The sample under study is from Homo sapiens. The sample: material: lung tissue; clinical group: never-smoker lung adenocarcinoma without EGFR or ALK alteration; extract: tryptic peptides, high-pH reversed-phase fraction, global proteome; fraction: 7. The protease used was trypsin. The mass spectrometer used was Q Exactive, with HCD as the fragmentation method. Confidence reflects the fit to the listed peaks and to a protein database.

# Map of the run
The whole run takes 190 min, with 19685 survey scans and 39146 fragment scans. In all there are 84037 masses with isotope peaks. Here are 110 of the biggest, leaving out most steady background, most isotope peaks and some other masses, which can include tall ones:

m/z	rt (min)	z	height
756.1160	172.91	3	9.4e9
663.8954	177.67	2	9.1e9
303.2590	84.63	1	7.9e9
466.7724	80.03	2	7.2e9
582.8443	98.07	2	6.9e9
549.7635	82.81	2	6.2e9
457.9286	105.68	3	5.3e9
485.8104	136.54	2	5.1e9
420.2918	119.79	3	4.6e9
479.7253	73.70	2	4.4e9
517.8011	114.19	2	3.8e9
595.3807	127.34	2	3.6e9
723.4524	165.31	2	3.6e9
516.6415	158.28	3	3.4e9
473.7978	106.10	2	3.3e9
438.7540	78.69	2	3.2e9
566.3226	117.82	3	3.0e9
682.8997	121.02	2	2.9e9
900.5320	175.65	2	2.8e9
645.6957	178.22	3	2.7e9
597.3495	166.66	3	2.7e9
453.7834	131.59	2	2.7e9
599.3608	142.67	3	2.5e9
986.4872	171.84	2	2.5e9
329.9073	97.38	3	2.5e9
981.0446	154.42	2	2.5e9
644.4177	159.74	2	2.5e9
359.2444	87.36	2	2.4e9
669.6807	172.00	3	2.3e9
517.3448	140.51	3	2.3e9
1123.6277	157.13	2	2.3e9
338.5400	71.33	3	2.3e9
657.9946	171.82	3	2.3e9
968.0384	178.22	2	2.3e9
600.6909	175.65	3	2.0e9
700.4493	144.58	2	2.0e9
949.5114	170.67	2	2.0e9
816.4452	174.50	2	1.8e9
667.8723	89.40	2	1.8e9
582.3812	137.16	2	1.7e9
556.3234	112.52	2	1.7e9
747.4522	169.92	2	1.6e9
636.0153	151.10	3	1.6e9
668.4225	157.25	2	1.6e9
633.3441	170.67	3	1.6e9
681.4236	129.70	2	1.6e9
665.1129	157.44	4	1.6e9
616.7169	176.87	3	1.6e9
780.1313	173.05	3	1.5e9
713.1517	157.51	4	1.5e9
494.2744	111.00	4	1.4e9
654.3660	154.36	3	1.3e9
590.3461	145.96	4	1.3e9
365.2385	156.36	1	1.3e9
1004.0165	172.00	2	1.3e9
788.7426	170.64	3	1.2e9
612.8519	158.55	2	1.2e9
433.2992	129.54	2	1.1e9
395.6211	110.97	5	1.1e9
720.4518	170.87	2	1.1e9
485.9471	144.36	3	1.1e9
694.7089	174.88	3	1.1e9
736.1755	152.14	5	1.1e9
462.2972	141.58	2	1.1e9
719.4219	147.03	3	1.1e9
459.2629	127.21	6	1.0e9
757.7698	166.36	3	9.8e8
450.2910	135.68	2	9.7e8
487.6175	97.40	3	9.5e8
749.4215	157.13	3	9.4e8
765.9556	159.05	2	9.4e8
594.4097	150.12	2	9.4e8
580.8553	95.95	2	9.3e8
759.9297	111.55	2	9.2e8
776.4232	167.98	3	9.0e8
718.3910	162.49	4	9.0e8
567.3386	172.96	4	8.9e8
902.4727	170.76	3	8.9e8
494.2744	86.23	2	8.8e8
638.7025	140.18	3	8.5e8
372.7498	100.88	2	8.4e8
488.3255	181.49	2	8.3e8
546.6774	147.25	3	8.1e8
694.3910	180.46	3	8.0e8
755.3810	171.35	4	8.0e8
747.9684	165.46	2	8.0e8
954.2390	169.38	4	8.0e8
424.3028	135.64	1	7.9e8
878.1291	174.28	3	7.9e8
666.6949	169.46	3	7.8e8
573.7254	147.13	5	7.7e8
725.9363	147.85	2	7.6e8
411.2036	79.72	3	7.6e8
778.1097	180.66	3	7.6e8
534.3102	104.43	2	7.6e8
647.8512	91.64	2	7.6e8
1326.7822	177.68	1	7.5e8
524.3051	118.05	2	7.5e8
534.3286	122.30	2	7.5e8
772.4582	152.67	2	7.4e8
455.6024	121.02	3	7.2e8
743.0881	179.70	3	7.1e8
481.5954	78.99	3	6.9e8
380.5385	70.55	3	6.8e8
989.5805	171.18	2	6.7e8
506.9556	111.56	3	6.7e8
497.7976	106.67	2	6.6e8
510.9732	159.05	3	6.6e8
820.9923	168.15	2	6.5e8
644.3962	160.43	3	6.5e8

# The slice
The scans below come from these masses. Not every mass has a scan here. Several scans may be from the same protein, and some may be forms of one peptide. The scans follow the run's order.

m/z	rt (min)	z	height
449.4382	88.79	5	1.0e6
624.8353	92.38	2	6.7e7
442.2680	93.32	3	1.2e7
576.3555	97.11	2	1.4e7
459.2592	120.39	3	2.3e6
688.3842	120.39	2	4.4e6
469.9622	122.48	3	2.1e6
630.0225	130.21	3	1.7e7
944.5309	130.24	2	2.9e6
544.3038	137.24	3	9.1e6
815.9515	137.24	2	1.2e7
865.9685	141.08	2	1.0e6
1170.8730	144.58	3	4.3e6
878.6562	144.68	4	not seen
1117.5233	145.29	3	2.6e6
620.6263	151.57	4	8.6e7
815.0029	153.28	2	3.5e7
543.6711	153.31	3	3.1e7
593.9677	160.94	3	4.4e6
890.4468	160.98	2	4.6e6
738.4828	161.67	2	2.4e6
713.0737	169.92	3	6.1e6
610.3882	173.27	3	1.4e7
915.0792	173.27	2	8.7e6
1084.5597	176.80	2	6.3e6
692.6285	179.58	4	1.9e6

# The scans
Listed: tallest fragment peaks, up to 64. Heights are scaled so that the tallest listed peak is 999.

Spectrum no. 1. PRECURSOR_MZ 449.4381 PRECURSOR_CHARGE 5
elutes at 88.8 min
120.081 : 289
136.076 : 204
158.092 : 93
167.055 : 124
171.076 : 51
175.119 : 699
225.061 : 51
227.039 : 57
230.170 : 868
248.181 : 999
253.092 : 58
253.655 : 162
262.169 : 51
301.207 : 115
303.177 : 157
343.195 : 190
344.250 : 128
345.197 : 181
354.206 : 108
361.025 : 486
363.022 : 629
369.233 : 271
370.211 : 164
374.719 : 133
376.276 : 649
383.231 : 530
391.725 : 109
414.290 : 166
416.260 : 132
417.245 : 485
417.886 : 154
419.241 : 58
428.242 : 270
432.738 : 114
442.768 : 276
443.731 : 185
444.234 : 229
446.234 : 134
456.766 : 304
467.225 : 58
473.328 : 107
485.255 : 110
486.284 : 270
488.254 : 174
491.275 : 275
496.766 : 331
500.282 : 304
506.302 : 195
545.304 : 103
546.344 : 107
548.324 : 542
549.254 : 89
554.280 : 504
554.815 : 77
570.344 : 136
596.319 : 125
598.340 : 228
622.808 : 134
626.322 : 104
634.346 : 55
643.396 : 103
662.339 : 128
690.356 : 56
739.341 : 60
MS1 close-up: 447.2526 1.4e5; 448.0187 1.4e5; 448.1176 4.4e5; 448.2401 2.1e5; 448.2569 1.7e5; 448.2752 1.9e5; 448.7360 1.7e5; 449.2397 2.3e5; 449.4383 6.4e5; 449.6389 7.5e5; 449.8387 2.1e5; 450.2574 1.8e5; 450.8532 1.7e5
Assigned peaks:
ion	m/z
F immonium	120.081
Y immonium	136.076
y1-17	158.092
y1	175.119
intact tag	230.170
b2-17(2+)	253.655
b2(2+)	262.169
y2	303.177
b4-17(2+)	374.719
b4(2+)	383.231
y3	416.260
b8(3+)	417.886
y6(2+)	432.738
b5(2+)	456.766
y7-17(2+)	488.254
b6-18(2+)	491.275
y7(2+)	496.766
b6(2+)	500.282
b2-17	506.302
y4	545.304
y8(2+)	554.280
y9(2+)	622.808
b8(2+)	626.322
b9(2+)	690.356
ID: [TMT6plex]-RHLEFSHDQYRELQR, probability 99%

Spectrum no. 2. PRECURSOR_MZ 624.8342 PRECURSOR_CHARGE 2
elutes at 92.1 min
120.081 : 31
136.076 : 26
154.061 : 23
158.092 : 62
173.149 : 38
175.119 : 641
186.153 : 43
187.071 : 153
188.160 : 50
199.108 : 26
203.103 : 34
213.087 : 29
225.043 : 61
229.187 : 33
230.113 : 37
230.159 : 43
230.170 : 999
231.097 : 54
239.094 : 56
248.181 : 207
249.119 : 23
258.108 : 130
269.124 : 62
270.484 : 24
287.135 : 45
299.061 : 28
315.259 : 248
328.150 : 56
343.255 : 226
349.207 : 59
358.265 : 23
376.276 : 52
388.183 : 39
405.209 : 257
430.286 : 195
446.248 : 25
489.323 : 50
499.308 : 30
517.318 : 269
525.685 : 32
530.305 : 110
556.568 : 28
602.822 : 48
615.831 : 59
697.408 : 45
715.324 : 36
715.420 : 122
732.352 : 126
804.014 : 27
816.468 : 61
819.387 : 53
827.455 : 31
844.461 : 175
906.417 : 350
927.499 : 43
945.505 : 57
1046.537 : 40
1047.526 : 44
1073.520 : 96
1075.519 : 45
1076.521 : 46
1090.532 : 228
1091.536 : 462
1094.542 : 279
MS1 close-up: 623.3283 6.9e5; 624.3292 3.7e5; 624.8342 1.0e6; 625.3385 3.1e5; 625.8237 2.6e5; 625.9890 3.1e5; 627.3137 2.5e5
Assigned peaks:
ion	m/z
y1-17	158.092
y1	175.119
PT internal	199.108
TE-28 internal	203.103
TE-18 internal	213.087
intact tag	230.170
TE internal	231.097
y2-17	287.135
a1	315.259
PTE internal	328.150
b1	343.255
y3-17	388.183
y3	405.209
b2	430.286
a3	489.323
b3-18	499.308
b3	517.318
prec-18(2+)	615.831
b5-18	697.408
y6-17	715.324
b5	715.420
y6	732.352
a6	816.468
y7	819.387
b6	844.461
y8	906.417
b7-18	927.499
b7	945.505
ID: [TMT6plex]-ISSPTETER, probability 99%

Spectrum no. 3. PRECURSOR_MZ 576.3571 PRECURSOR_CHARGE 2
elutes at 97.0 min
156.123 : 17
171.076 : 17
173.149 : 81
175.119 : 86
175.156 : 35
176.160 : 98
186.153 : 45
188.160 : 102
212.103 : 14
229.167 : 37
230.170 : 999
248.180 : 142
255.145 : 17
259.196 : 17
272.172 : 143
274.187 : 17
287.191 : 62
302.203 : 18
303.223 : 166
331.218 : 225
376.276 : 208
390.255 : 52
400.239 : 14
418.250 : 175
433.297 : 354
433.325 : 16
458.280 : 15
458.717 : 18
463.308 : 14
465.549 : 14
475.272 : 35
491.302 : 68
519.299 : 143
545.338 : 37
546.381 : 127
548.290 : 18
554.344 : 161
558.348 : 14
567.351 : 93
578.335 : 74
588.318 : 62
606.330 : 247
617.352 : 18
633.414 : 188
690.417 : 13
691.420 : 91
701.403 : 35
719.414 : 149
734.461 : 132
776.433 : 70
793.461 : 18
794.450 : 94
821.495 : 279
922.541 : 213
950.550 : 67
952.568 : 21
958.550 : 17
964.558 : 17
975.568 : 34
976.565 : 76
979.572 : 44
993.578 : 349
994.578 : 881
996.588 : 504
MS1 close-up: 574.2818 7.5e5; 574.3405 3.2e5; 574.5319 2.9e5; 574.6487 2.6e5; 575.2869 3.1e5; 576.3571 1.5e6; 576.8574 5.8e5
Assigned peaks:
ion	m/z
intact tag	230.170
a1	303.223
b1	331.218
y1	376.276
a2	390.255
b2-18	400.239
b2	418.250
y2	433.297
a3	491.302
b3	519.299
y3	546.381
prec-18(2+)	567.351
a4	578.335
b4-18	588.318
b4	606.330
y4	633.414
a5	691.420
b5-18	701.403
b5	719.414
y5	734.461
b6	776.433
y6	821.495
ID: [TMT6plex]-TSTSLGK[TMT6plex], probability 99%

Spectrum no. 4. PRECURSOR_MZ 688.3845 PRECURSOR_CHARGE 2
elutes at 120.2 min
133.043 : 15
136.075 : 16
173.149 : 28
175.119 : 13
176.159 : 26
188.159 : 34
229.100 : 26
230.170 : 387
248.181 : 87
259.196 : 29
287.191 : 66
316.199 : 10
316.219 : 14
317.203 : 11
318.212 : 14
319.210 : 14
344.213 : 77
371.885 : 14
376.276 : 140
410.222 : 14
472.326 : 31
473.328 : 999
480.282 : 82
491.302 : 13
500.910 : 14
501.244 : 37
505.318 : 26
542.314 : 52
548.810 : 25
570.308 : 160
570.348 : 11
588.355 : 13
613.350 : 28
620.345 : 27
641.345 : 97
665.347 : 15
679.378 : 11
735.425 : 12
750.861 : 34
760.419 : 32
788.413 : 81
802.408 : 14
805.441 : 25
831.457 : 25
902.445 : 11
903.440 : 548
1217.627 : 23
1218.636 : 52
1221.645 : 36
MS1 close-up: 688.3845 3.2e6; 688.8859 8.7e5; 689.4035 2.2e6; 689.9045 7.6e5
Assigned peaks:
ion	m/z
intact tag	230.170
a1	259.196
b1	287.191
a2	316.219
b2	344.213
y1	376.276
y2	473.328
a4	542.314
b4	570.308
y3-18	570.348
y3	588.355
a5	613.350
b5	641.345
prec-18(2+)	679.378
y4	735.425
a6	760.419
b6	788.413
b7	903.440
ID: [TMT6plex]-GGPEAFDPK[TMT6plex], probability 99%

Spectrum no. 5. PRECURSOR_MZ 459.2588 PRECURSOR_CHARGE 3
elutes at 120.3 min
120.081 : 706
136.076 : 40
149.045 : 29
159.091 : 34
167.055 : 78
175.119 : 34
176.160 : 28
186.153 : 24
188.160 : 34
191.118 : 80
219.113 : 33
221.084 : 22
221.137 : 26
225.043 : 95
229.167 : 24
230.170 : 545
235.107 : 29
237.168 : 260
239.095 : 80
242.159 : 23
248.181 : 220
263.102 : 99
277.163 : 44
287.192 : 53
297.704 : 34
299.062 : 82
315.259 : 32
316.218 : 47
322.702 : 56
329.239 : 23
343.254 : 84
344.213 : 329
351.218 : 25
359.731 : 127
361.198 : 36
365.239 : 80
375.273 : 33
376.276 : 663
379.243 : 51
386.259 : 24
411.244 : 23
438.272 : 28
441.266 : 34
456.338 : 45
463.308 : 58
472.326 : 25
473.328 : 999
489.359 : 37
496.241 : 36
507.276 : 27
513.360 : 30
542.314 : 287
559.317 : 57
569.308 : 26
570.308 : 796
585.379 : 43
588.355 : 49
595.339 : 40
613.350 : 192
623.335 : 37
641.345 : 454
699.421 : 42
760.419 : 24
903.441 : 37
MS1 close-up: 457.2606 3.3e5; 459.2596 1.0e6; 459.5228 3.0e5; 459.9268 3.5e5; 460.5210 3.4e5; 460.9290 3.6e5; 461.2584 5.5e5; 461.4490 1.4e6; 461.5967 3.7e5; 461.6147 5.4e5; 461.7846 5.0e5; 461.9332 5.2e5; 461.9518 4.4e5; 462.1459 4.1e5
Same neutral mass as scan 4, in a different charge state and at about the same time. The peaks in common include that scan's b1, b2, b4, b5, b7, y1, y2 and y3.
Assigned peaks:
ion	m/z
F immonium	120.081
AF-28 internal	191.118
AF internal	219.113
intact tag	230.170
FD-28 internal	235.107
y2(2+)	237.168
FD internal	263.102
b1	287.192
a2	316.218
b2	344.213
y1	376.276
b3	441.266
y2	473.328
a4	542.314
b4	570.308
y3	588.355
a5	613.350
b5-18	623.335
b5	641.345
b7	903.441
ID: [TMT6plex]-GGPEAFDPK[TMT6plex], probability 99%

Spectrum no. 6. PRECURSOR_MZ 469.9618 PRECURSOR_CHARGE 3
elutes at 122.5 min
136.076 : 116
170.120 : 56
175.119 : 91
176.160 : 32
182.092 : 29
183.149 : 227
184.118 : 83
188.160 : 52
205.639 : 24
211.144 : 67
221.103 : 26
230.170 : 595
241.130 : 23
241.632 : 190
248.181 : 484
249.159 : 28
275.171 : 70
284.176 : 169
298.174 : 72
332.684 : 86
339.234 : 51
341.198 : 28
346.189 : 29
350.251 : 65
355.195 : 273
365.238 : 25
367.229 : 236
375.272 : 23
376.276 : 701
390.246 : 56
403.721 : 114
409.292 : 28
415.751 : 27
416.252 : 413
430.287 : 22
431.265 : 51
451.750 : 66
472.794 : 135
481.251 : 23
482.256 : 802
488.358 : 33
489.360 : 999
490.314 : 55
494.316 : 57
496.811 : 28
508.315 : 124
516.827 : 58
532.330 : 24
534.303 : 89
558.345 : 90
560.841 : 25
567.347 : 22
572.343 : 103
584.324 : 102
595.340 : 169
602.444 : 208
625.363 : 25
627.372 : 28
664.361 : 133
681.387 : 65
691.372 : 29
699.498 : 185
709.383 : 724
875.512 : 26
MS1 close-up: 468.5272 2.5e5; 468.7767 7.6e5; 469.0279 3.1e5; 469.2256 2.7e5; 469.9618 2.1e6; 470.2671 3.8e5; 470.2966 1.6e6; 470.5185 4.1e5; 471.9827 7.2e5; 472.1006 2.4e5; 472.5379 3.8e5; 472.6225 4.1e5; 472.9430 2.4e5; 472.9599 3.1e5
Assigned peaks:
ion	m/z
PL-28 internal	183.149
b1(2+)	184.118
PL internal	211.144
intact tag	230.170
b2(2+)	241.632
b3(2+)	298.174
a1	339.234
b4-18(2+)	346.189
y4(2+)	350.251
b4(2+)	355.195
b1	367.229
y1	376.276
b5(2+)	403.721
b6-17(2+)	451.750
b2	482.256
y2	489.360
a3	567.347
b3	595.340
y3	602.444
a4	681.387
b4-18	691.372
y4	699.498
b4	709.383
ID: [TMT6plex]-HDLNPLIK[TMT6plex], probability 99%

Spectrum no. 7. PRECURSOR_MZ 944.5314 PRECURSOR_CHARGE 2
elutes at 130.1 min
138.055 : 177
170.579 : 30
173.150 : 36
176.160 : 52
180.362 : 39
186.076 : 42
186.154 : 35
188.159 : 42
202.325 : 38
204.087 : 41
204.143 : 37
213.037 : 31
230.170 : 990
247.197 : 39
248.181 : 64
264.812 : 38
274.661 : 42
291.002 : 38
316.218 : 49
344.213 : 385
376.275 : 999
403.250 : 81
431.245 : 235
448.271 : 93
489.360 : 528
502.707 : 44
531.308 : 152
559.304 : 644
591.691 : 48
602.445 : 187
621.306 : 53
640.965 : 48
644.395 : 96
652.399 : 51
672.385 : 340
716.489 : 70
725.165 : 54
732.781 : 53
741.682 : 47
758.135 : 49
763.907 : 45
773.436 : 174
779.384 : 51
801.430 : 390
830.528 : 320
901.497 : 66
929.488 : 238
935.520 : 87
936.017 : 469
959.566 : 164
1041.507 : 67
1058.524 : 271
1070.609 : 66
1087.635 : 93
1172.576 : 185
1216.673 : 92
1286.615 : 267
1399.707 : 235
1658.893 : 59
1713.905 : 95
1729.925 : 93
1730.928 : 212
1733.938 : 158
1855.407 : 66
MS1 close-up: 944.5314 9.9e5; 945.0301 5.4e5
Assigned peaks:
ion	m/z
intact tag	230.170
a1	316.218
b1	344.213
y1	376.275
a2	403.250
b2	431.245
y2	489.360
a3	531.308
b3	559.304
y3	602.445
a4	644.395
b4	672.385
y4	716.489
a5	773.436
b5	801.430
y5	830.528
a6	901.497
b6	929.488
prec-18(2+)	935.520
prec-17(2+)	936.017
y6	959.566
b7-17	1041.507
b7	1058.524
y7-17	1070.609
y7	1087.635
b8	1172.576
y8	1216.673
b9	1286.615
b10	1399.707
ID: [TMT6plex]-NSQLEQENNLLK[TMT6plex], probability 99%

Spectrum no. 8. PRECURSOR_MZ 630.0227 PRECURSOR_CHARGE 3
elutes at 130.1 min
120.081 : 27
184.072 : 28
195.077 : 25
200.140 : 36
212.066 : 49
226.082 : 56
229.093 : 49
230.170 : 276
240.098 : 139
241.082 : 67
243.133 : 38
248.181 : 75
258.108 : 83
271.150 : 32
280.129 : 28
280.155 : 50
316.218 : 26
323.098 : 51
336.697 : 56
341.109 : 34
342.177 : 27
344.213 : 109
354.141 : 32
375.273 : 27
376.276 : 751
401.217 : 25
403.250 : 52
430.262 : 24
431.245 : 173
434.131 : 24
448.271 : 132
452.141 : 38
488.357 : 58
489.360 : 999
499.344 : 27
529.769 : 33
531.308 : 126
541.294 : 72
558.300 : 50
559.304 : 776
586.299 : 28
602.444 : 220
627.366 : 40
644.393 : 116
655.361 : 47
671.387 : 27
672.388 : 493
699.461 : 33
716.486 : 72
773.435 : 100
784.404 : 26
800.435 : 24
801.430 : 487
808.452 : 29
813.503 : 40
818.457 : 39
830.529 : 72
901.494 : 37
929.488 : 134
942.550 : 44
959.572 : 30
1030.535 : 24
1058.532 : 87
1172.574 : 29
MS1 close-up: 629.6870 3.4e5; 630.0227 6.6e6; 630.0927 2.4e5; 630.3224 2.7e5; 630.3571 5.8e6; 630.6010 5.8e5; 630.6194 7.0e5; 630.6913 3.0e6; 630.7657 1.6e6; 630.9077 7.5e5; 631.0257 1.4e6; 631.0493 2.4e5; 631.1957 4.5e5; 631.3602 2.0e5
Same neutral mass as scan 7, at another charge and at about the same time. The peaks in common include scan 7's b7, b8, y1, y2, y3, y4, y5 and y6.
Assigned peaks:
ion	m/z
NN internal	229.093
intact tag	230.170
EQ-18 internal	240.098
LE internal	243.133
EQ internal	258.108
a1	316.218
NNL internal	342.177
b1	344.213
y1	376.276
a2	403.250
b2	431.245
y2	489.360
a3	531.308
b3-18	541.294
b3	559.304
y3	602.444
a4	644.393
b4-17	655.361
b4	672.388
y4-17	699.461
y4	716.486
a5	773.435
b5-17	784.404
b5	801.430
y5-17	813.503
y5	830.529
a6	901.494
b6	929.488
y6-17	942.550
y6	959.572
a7	1030.535
b7	1058.532
b8	1172.574
ID: [TMT6plex]-NSQLEQENNLLK[TMT6plex], probability 99%

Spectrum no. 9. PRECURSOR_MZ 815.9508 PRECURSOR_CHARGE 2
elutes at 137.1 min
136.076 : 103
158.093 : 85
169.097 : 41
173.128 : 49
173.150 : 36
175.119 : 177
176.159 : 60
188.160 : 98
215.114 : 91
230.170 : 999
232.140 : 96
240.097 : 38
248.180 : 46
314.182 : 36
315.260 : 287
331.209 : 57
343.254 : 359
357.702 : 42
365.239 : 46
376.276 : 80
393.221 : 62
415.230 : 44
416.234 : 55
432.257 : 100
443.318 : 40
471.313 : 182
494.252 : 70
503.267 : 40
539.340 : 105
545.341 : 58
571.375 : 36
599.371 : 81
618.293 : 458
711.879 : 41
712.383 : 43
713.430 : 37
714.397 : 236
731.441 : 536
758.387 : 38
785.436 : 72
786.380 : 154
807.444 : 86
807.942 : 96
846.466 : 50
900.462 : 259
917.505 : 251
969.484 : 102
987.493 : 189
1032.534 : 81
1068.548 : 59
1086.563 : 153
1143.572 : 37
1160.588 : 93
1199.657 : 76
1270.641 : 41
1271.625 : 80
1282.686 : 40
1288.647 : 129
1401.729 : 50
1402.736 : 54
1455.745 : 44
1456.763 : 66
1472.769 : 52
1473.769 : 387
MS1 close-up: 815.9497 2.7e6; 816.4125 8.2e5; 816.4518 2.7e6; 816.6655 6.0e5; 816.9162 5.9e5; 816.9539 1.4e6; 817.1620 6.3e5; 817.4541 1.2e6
Assigned peaks:
ion	m/z
y1-17	158.093
y1	175.119
y2-17	215.114
intact tag	230.170
y2	232.140
y3-17	314.182
a1	315.260
y3	331.209
b1	343.254
y4-17	415.230
y4	432.257
a2	443.318
b2	471.313
y5	545.341
a3	571.375
b3	599.371
y7-18	713.430
b4	714.397
y7	731.441
b5	785.436
prec-17(2+)	807.444
prec-17(2+) isotope	807.942
y8	846.466
b6	900.462
y9	917.505
b7-18	969.484
b7	987.493
y10	1032.534
b8-18	1068.548
b8	1086.563
y11-17	1143.572
y11	1160.588
b9	1199.657
y12-18	1270.641
y12-17	1271.625
b10-18	1282.686
y12	1288.647
ID: [TMT6plex]-IQQDADSVITVGR, probability 99%

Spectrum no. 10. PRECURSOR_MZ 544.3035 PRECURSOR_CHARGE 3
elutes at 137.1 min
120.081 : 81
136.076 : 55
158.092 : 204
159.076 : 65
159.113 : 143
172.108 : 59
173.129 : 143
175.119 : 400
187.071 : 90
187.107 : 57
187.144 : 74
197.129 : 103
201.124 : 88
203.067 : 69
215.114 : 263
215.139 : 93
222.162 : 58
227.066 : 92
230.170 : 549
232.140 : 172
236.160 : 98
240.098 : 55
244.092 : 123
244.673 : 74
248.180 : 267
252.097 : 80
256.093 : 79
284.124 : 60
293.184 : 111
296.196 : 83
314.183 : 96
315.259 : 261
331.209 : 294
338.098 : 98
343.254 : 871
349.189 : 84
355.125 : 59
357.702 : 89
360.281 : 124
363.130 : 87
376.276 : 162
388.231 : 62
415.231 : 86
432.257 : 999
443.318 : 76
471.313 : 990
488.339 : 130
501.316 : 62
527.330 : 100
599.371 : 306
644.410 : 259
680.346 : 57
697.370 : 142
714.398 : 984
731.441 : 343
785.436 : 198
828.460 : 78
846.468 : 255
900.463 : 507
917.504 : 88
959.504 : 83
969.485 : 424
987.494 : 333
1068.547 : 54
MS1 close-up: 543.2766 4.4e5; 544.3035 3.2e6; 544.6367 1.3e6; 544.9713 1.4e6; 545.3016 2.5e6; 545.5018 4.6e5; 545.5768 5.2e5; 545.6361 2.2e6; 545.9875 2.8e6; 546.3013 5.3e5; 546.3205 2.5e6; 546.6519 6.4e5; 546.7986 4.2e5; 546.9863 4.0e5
Same neutral mass as scan 9, in a different charge state and at about the same time. Recurring here: scan 9's b7, y1, y2, y3, y4, y7, y8 and y9.
Assigned peaks:
ion	m/z
y1-17	158.092
DA-28 internal	159.076
SV-28 internal	159.113
TV-28 internal	173.129
y1	175.119
DA internal	187.071
SV internal	187.107
IT-28 internal	187.144
IT-18 internal	197.129
TV internal	201.124
DS internal	203.067
y2-17	215.114
IT internal	215.139
intact tag	230.170
y2	232.140
QD internal	244.092
y3-17	314.183
a1	315.259
y3	331.209
b1	343.254
y4-17	415.231
y4	432.257
a2	443.318
b2	471.313
y5-18	527.330
b3	599.371
y6	644.410
b4-17	697.370
b4	714.398
y7	731.441
b5	785.436
y8-18	828.460
y8	846.468
b6	900.463
y9	917.504
a7	959.504
b7-18	969.485
b7	987.494
b8-18	1068.547
ID: [TMT6plex]-IQQDADSVITVGR, probability 99%

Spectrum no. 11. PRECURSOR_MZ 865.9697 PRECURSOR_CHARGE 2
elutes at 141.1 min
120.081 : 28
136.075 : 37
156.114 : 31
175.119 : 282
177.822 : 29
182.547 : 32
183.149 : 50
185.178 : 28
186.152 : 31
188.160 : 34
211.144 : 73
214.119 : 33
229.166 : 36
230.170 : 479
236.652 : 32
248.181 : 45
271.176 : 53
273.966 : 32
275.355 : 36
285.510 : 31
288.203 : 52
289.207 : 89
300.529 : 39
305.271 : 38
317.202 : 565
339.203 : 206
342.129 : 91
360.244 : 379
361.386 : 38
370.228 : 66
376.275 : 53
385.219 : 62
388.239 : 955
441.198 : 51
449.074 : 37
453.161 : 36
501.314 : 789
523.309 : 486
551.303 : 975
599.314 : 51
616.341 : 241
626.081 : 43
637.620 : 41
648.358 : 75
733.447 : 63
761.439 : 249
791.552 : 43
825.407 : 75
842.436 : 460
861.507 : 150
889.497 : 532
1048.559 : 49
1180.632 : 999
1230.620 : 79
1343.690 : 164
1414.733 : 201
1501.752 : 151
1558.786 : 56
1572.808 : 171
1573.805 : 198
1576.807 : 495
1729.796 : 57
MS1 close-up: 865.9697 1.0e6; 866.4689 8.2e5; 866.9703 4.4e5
Assigned peaks:
ion	m/z
Y immonium	136.075
y1	175.119
PL-28 internal	183.149
PL internal	211.144
VN internal	214.119
intact tag	230.170
y2-17	271.176
y2	288.203
a1	289.207
b1	317.202
PLQ internal	339.203
PED internal	342.129
a2	360.244
b2-18	370.228
y3-17	385.219
b2	388.239
PEDV internal	441.198
y4	501.314
a3	523.309
b3	551.303
y5-17	599.314
y5	616.341
b4	648.358
a5	733.447
b5	761.439
y7-17	825.407
y7	842.436
a6	861.507
b6	889.497
y10	1180.632
b9	1230.620
y11	1343.690
y12	1414.733
ID: [TMT6plex]-SAYPLQPEDVNLR, probability 99%

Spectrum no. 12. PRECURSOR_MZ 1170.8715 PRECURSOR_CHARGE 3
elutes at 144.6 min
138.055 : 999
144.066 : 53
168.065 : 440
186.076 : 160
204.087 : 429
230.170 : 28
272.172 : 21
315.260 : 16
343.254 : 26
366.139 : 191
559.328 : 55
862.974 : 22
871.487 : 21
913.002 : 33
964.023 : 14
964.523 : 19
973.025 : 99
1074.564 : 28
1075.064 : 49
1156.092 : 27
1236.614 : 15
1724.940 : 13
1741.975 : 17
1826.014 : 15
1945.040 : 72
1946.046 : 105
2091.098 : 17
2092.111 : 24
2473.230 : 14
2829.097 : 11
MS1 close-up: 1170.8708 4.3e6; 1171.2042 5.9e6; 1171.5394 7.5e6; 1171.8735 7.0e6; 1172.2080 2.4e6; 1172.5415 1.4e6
Assigned peaks:
ion	m/z
HexNAc fragment	138.055
HexNAc fragment	144.066
HexNAc-2H2O	168.065
HexNAc-H2O	186.076
HexNAc	204.087
intact tag	230.170
y2	272.172
a1	315.260
b1	343.254
HexHexNAc	366.139
b3	559.328
Y0(2+)	871.487
Y1(2+)	973.025
Y2(2+)	1074.564
Y2(2+) isotope	1075.064
Y4(2+)	1236.614
Y0	1741.975
Y1	1945.040
Y1 isotope	1946.046
Y1+Fuc	2091.098
Y1+Fuc isotope	2092.111
ID: [TMT6plex]-ITDIEN[Glycan:HexNAc4Hex5Fuc1]GSLANIPR, probability 90%

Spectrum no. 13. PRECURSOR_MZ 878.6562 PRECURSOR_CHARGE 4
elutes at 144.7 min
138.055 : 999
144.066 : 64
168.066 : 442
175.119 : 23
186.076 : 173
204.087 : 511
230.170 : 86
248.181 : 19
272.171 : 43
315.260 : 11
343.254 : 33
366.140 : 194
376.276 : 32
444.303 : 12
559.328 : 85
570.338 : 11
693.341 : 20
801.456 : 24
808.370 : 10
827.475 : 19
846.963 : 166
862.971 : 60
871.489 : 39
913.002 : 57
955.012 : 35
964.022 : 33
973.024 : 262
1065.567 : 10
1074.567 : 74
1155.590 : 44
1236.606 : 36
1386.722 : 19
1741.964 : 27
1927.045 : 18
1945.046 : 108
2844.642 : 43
Assigned peaks:
ion	m/z
HexNAc fragment	138.055
HexNAc fragment	144.066
HexNAc-2H2O	168.066
y1	175.119
HexNAc-H2O	186.076
HexNAc	204.087
intact tag	230.170
y2	272.171
a1	315.260
b1	343.254
HexHexNAc	366.140
b2	444.303
b3	559.328
y5	570.338
b5	801.456
y8	827.475
Y0(2+)	871.489
Y1(2+)	973.024
Y2(2+)	1074.567
Y0	1741.964
Y1	1945.046
ID: [TMT6plex]-ITDIENGSLANIPR carrying about 1769 Da of N-glycan of unsettled composition, taking the precursor as the M+1 isotope peak, probability 90%

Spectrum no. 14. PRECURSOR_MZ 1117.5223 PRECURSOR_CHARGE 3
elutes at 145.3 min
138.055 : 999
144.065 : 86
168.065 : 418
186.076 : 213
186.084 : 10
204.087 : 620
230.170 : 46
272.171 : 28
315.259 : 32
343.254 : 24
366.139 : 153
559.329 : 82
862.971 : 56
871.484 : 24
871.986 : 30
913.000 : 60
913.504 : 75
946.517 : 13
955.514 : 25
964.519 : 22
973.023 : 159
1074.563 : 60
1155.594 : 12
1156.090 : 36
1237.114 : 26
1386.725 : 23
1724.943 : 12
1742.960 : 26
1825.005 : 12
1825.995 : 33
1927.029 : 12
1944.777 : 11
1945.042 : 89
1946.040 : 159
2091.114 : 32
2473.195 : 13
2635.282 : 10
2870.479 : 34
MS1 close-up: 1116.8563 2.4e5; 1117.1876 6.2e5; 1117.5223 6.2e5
Assigned peaks:
ion	m/z
HexNAc fragment	138.055
HexNAc fragment	144.065
HexNAc-2H2O	168.065
HexNAc-H2O	186.076
HexNAc	204.087
intact tag	230.170
y2	272.171
a1	315.259
b1	343.254
HexHexNAc	366.139
b3	559.329
Y0(2+)	871.484
Y0(2+) isotope	871.986
Y1(2+)	973.023
Y2(2+)	1074.563
b9-17	1155.594
Y1	1945.042
Y1 isotope	1946.040
Y1+Fuc	2091.114
ID: [TMT6plex]-ITDIEN[Glycan:HexNAc4Hex4Fuc1]GSLANIPR via the M+2 peak, probability 90%

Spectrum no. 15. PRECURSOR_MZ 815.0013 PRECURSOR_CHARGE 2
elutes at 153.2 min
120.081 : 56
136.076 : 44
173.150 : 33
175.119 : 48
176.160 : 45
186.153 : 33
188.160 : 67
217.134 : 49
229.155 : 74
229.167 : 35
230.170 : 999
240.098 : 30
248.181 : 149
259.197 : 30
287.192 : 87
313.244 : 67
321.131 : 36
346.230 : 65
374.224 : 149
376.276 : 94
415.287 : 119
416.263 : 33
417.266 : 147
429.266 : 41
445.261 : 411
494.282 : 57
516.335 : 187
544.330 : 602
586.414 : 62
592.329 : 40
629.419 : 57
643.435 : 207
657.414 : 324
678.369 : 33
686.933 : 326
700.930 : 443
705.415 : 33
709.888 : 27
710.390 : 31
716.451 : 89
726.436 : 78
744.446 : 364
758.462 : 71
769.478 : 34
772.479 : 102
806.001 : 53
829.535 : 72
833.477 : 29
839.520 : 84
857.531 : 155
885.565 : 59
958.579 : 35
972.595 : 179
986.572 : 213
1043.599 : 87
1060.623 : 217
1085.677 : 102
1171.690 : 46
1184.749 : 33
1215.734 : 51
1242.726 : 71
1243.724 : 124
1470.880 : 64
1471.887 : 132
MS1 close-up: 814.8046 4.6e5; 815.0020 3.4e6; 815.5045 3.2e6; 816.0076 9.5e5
Assigned peaks:
ion	m/z
y2	229.155
intact tag	230.170
a1	259.197
b1	287.192
a2	346.230
b2	374.224
GK[TMT6plex] internal	415.287
a3	417.266
b3	445.261
a4	516.335
b4	544.330
y3	586.414
a5	629.419
y4	643.435
b5	657.414
b10(2+)	700.930
a6	716.451
b6-18	726.436
b6	744.446
y5	772.479
prec-18(2+)	806.001
a7	829.535
b7-18	839.520
b7	857.531
y6	885.565
a8	958.579
y7	972.595
b8	986.572
b9	1043.599
y8	1085.677
y9	1184.749
ID: [TMT6plex]-GSAVISLEGK[TMT6plex]PL, probability 99%

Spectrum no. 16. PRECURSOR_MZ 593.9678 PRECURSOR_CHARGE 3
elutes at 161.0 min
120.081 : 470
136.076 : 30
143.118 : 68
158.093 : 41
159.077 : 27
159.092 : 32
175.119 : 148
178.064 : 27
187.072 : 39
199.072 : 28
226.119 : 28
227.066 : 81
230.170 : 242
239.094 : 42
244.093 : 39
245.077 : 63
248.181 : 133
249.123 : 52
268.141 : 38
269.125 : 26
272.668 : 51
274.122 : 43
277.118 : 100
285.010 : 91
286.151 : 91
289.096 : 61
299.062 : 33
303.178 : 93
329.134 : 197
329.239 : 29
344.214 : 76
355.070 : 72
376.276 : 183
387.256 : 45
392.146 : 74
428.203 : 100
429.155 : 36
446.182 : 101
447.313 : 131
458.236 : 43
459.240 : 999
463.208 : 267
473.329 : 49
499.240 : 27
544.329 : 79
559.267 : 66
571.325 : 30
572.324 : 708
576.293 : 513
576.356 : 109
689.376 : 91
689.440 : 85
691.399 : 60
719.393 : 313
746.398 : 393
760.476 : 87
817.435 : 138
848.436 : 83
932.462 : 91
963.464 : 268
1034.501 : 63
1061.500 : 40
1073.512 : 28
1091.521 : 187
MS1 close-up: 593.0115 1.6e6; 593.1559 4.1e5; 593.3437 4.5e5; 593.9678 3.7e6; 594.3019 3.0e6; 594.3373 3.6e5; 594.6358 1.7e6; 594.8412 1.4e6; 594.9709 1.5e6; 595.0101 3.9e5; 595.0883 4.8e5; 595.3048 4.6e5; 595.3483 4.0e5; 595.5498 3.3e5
Assigned peaks:
ion	m/z
F immonium	120.081
y1-17	158.093
DA-28 internal	159.077
y1	175.119
DA internal	187.072
ED-18 internal	227.066
intact tag	230.170
DAG internal	244.093
ED internal	245.077
FE-28 internal	249.123
LC[Carbamidomethyl] internal	274.122
FE internal	277.118
y2-17	286.151
C[Carbamidomethyl]Q internal	289.096
y2	303.178
b1	344.214
FED internal	392.146
y3-17	446.182
b2	459.240
y3	463.208
a3	544.329
y4-17	559.267
b3	572.324
y4	576.293
y5	689.376
a4	691.399
b4	719.393
y6	746.398
y7	817.435
b5	848.436
y8	932.462
b6	963.464
b7	1034.501
y9	1061.500
b8-18	1073.512
b8	1091.521
ID: [TMT6plex]-NDIFEDAGILC[Carbamidomethyl]QR, probability 99%

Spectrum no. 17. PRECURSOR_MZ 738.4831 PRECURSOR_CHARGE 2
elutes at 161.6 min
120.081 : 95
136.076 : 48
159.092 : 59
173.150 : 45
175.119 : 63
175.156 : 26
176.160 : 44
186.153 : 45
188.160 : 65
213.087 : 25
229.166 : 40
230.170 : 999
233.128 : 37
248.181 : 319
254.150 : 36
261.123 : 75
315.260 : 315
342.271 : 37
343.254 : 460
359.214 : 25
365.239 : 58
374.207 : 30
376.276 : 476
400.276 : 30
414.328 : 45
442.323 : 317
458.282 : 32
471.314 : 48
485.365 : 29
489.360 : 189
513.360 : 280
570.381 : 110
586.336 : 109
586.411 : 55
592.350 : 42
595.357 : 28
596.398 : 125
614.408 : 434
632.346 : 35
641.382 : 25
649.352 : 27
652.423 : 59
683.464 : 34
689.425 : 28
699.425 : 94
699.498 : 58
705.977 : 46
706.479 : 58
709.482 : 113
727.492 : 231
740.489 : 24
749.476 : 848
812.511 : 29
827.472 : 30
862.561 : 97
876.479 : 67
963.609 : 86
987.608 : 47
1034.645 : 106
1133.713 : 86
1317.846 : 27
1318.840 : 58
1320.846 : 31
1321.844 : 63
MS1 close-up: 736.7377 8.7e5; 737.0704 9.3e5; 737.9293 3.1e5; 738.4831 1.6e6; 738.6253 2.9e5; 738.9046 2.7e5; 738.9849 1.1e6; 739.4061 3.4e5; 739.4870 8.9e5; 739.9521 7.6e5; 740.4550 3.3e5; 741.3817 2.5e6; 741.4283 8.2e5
Assigned peaks:
ion	m/z
Y immonium	136.076
intact tag	230.170
PY-28 internal	233.128
PY internal	261.123
a1	315.260
b1	343.254
LPY internal	374.207
y1	376.276
a2	414.328
b2	442.323
a3	485.365
y2	489.360
b3	513.360
a4	586.411
b4-18	596.398
b4	614.408
y3	652.423
a5	699.498
b5-18	709.482
b5	727.492
y4	749.476
y5	862.561
y6	963.609
b7	987.608
y7	1034.645
y8	1133.713
ID: [TMT6plex]-IVATLPYIK[TMT6plex], probability 99%

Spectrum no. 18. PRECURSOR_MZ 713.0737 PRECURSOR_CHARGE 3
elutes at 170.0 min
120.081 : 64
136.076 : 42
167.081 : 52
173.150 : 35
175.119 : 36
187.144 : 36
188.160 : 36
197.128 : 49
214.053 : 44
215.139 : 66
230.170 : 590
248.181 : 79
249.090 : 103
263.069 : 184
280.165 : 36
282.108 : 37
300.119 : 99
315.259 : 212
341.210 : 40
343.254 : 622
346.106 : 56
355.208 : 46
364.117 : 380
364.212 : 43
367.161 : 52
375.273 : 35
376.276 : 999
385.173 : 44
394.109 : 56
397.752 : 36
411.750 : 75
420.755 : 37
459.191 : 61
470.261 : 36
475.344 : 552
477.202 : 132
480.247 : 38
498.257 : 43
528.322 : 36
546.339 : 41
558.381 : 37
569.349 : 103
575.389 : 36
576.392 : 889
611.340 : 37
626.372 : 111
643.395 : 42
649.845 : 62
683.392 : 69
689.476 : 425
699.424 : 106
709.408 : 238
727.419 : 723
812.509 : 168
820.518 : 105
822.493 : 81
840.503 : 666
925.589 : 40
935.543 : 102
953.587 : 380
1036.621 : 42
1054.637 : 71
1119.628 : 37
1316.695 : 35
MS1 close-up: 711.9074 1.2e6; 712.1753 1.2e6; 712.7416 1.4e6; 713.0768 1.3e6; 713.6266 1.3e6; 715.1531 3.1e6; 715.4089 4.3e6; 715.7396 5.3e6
Assigned peaks:
ion	m/z
TI-28 internal	187.144
TI-18 internal	197.128
TI internal	215.139
intact tag	230.170
TM[Oxidation] internal	249.090
M[Oxidation]D internal	263.069
a1	315.259
b1	343.254
TM[Oxidation]D-18 internal	346.106
TM[Oxidation]D internal	364.117
y1	376.276
PEGT internal	385.173
M[Oxidation]DM internal	394.109
y2	475.344
LTM[Oxidation]D internal	477.202
PEGTI internal	498.257
y3-18	558.381
b3	569.349
y3	576.392
PEGTIL internal	611.340
b4	626.372
y4	689.476
a5	699.424
b5-18	709.408
b5	727.419
a6	812.509
y5	820.518
b6-18	822.493
b6	840.503
a7	925.589
y6	935.543
b7	953.587
b8-18	1036.621
b8	1054.637
y8-64	1119.628
b10	1316.695
ID: [TMT6plex]-IPEGTILTM[Oxidation]DMLTVK[TMT6plex] via the M+1 peak, probability 99%

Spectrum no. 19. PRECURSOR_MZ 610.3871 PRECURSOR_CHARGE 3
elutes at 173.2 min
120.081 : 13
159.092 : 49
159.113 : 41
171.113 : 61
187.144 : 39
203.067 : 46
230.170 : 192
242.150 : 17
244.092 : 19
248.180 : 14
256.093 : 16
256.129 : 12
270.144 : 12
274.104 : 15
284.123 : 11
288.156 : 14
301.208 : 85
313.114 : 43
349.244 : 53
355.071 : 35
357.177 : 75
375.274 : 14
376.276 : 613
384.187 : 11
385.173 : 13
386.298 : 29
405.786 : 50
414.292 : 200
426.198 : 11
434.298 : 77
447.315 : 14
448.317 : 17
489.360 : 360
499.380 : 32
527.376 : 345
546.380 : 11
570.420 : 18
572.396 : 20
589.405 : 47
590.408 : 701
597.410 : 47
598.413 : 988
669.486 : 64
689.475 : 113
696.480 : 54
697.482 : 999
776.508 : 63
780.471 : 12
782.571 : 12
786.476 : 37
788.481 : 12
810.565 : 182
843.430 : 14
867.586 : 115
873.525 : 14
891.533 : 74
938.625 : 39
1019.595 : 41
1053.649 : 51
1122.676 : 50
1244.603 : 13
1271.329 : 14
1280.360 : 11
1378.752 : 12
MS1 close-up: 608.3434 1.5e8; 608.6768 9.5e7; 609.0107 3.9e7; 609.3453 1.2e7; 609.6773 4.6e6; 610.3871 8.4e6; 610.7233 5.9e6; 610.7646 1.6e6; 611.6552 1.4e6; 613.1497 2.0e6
Assigned peaks:
ion	m/z
AV internal	171.113
DS internal	203.067
intact tag	230.170
IGA internal	242.150
GAD internal	244.092
ADS-18 internal	256.093
SVT-18 internal	270.144
ADS internal	274.104
SVT internal	288.156
b1	301.208
IGAD internal	357.177
y1	376.276
a2	386.298
b2	414.292
y2	489.360
a3	499.380
b3	527.376
a4	570.420
y3-18	572.396
y3	590.408
b4	598.413
a5	669.486
y4	689.475
b5	697.482
y5	776.508
a6	782.571
b6	810.565
b7	867.586
y6-18	873.525
y6	891.533
b8	938.625
y8	1019.595
b9	1053.649
b10-18	1122.676
ID: [TMT6plex]-ALLAVIGADSVTLK[TMT6plex], probability 99%

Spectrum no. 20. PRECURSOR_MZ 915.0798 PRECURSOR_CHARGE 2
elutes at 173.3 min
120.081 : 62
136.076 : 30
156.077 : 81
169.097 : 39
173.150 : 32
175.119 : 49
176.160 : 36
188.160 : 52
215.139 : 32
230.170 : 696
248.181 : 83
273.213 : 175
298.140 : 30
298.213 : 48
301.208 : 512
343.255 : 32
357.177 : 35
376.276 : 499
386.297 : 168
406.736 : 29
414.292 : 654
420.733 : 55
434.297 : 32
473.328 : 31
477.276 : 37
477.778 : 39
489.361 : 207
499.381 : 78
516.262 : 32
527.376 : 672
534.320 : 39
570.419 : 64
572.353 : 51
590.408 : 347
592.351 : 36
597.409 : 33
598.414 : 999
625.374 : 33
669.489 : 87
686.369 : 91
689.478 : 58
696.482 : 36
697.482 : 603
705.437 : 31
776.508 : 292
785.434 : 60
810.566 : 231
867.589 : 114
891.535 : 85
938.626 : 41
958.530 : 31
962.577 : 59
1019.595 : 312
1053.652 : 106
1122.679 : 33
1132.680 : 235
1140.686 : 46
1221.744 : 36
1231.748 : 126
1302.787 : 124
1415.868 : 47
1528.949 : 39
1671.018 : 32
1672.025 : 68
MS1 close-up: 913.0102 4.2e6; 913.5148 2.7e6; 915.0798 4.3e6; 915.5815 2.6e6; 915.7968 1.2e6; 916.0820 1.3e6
Same neutral mass as scan 19, in a different charge state and at about the same time. The peaks in common include that scan's b9, y1, y2, y3, y4, y5, y6 and y8.
Assigned peaks:
ion	m/z
TL internal	215.139
intact tag	230.170
a1	273.213
LLA internal	298.213
b1	301.208
IGAD internal	357.177
y1	376.276
a2	386.297
b2	414.292
y2	489.361
a3	499.381
b3	527.376
a4	570.419
y3	590.408
b4	598.414
a5	669.489
y4	689.478
b5	697.482
y5	776.508
b6	810.566
b7	867.589
y6	891.535
b8	938.626
y7	962.577
y8	1019.595
b9	1053.652
b10-18	1122.679
y9	1132.680
b10	1140.686
b11-18	1221.744
y10	1231.748
y11	1302.787
y12	1415.868
y13	1528.949
ID: [TMT6plex]-ALLAVIGADSVTLK[TMT6plex], probability 99%

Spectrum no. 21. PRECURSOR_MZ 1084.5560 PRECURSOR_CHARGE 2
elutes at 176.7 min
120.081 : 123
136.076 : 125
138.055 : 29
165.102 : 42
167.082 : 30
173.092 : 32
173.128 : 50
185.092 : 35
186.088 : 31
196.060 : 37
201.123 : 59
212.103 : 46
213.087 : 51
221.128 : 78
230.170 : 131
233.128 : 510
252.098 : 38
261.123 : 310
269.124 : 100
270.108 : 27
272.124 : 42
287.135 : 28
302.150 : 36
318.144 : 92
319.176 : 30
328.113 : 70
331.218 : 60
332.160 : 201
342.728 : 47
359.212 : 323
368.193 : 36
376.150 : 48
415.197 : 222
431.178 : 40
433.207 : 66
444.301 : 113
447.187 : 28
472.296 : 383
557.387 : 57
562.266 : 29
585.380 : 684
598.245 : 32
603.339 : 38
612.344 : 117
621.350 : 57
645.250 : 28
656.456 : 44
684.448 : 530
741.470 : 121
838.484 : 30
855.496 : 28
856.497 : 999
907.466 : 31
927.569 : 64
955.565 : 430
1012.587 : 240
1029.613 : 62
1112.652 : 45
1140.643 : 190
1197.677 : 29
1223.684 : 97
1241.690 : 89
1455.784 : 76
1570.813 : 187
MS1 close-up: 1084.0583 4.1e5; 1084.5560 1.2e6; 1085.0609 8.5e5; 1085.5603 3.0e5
Assigned peaks:
ion	m/z
F immonium	120.081
Y immonium	136.076
AT internal	173.092
TV-28 internal	173.128
DP-28 internal	185.092
GQ internal	186.088
TV internal	201.123
DP internal	213.087
intact tag	230.170
PY-28 internal	233.128
PY internal	261.123
GQT-18 internal	269.124
VGD internal	272.124
GQT internal	287.135
DDP internal	328.113
a1	331.218
PYA internal	332.160
b1	359.212
DPY internal	376.150
TVDD internal	431.178
PYAT internal	433.207
a2	444.301
DPYA internal	447.187
b2	472.296
a3	557.387
b3	585.380
a4	656.456
b4	684.448
b5	741.470
b6-18	838.484
b6	856.497
a7	927.569
b7	955.565
b8	1012.587
a9	1112.652
b9	1140.643
b10-18	1223.684
b10	1241.690
b12	1455.784
b13	1570.813
ID: [TMT6plex]-EILVGDVGQTVDDPYATF, probability 99%

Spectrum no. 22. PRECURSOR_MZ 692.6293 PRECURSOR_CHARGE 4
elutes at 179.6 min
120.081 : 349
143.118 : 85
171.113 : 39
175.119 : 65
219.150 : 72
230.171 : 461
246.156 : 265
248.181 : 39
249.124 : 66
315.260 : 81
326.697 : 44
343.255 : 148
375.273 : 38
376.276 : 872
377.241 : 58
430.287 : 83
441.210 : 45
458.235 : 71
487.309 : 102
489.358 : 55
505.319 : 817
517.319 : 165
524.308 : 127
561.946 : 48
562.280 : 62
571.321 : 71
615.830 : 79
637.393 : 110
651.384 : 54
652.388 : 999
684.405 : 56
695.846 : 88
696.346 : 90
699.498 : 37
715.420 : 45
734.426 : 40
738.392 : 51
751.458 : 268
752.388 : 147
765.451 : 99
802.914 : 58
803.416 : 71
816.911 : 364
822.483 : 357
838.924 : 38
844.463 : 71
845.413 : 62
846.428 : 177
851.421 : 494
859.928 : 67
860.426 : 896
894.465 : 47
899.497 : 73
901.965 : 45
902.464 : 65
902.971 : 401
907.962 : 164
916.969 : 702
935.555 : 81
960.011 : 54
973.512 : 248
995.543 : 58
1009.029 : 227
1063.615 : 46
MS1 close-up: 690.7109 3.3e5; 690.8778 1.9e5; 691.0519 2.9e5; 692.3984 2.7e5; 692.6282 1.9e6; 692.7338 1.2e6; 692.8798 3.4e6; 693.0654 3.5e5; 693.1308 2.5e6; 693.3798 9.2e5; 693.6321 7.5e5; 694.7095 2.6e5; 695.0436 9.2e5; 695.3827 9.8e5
Compared with scan 2, the neutral mass is about 1518.83 Da heavier. The peaks in common include that scan's b1, b2, b3, b5 and b6.
Assigned peaks:
ion	m/z
F immonium	120.081
AV-28 internal	143.118
AV internal	171.113
intact tag	230.171
a1	315.260
y3(2+)	326.697
b1	343.255
y1	376.276
b2	430.287
y2-18	487.309
y2	505.319
b3	517.319
b9(2+)	615.830
y3	652.388
b10(2+)	695.846
b10(2+) isotope	696.346
b5	715.420
y4-17	734.426
y4	751.458
b11(2+)	752.388
b12(2+)	816.911
b6	844.463
b13-18(2+)	851.421
b13(2+)	860.426
b14-18(2+)	907.962
b14(2+)	916.969
b15(2+)	973.512
b16(2+)	1009.029
ID: [TMT6plex]-ISSPTETERC[Carbamidomethyl]IESLIAVFQ[Deamidated]K[TMT6plex], probability 99%

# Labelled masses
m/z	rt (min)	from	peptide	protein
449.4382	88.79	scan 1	[TMT6plex]-RHLEFSHDQYRELQR	NANS
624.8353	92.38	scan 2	[TMT6plex]-ISSPTETER	S100A11
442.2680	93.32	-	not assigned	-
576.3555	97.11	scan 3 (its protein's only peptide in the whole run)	[TMT6plex]-TSTSLGK[TMT6plex]	SARG (rests on one peptide)
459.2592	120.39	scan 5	[TMT6plex]-GGPEAFDPK[TMT6plex]	EXOC5
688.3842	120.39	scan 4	[TMT6plex]-GGPEAFDPK[TMT6plex]	EXOC5
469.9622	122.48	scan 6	[TMT6plex]-HDLNPLIK[TMT6plex]	IGF2R
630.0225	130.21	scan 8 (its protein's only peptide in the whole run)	[TMT6plex]-NSQLEQENNLLK[TMT6plex]	TSC22D1 (rests on one peptide)
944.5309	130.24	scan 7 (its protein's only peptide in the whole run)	[TMT6plex]-NSQLEQENNLLK[TMT6plex]	TSC22D1 (rests on one peptide)
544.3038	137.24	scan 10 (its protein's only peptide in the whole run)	[TMT6plex]-IQQDADSVITVGR	ACBD3 (rests on one peptide)
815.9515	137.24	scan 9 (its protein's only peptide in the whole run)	[TMT6plex]-IQQDADSVITVGR	ACBD3 (rests on one peptide)
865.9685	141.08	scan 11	[TMT6plex]-SAYPLQPEDVNLR	NANS
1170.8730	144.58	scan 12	[TMT6plex]-ITDIEN[Glycan:HexNAc4Hex5Fuc1]GSLANIPR	ASPN
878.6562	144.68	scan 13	[TMT6plex]-ITDIENGSLANIPR, glycosylated (about 1769 Da of glycan, composition uncertain), taking the precursor as the M+1 isotope peak	ASPN
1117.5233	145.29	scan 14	[TMT6plex]-ITDIEN[Glycan:HexNAc4Hex4Fuc1]GSLANIPR via the M+2 peak	ASPN
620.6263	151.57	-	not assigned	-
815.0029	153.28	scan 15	[TMT6plex]-GSAVISLEGK[TMT6plex]PL	CFL1
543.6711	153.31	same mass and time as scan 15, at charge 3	[TMT6plex]-GSAVISLEGK[TMT6plex]PL	CFL1
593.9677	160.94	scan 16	[TMT6plex]-NDIFEDAGILC[Carbamidomethyl]QR	EXOC5
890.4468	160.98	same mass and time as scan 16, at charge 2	[TMT6plex]-NDIFEDAGILC[Carbamidomethyl]QR	EXOC5
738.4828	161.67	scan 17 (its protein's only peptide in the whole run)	[TMT6plex]-IVATLPYIK[TMT6plex]	POLR2B (rests on one peptide)
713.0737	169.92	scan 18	[TMT6plex]-IPEGTILTM[Oxidation]DMLTVK[TMT6plex] via the M+1 peak	NANS
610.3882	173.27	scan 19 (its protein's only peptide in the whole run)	[TMT6plex]-ALLAVIGADSVTLK[TMT6plex]	UTP6 (rests on one peptide)
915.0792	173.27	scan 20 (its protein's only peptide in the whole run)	[TMT6plex]-ALLAVIGADSVTLK[TMT6plex]	UTP6 (rests on one peptide)
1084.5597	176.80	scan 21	[TMT6plex]-EILVGDVGQTVDDPYATF	CFL1
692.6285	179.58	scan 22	[TMT6plex]-ISSPTETERC[Carbamidomethyl]IESLIAVFQ[Deamidated]K[TMT6plex]	S100A11

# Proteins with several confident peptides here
- Scans 1, 11 and 18: 3 peptides of N-acetylneuraminate-9-phosphate synthase (NANS, Q9NR45). These scans cover residues 86-100, 186-198 and 301-315 of its 359 residues.
- Scans 2 and 22: 2 peptides of Protein S100-A11 (S100A11, P31949). These scans cover residues 4-23 of its 105 residues.
- Scans 4, 5 and 16: 2 peptides of Exocyst complex component 5 (EXOC5, O00471). These scans cover residues 32-40 and 244-256 of its 708 residues.
- Scans 15 and 21: 2 peptides of Cofilin-1 (CFL1, P23528). These scans cover residues 54-71 and 155-166 of its 166 residues.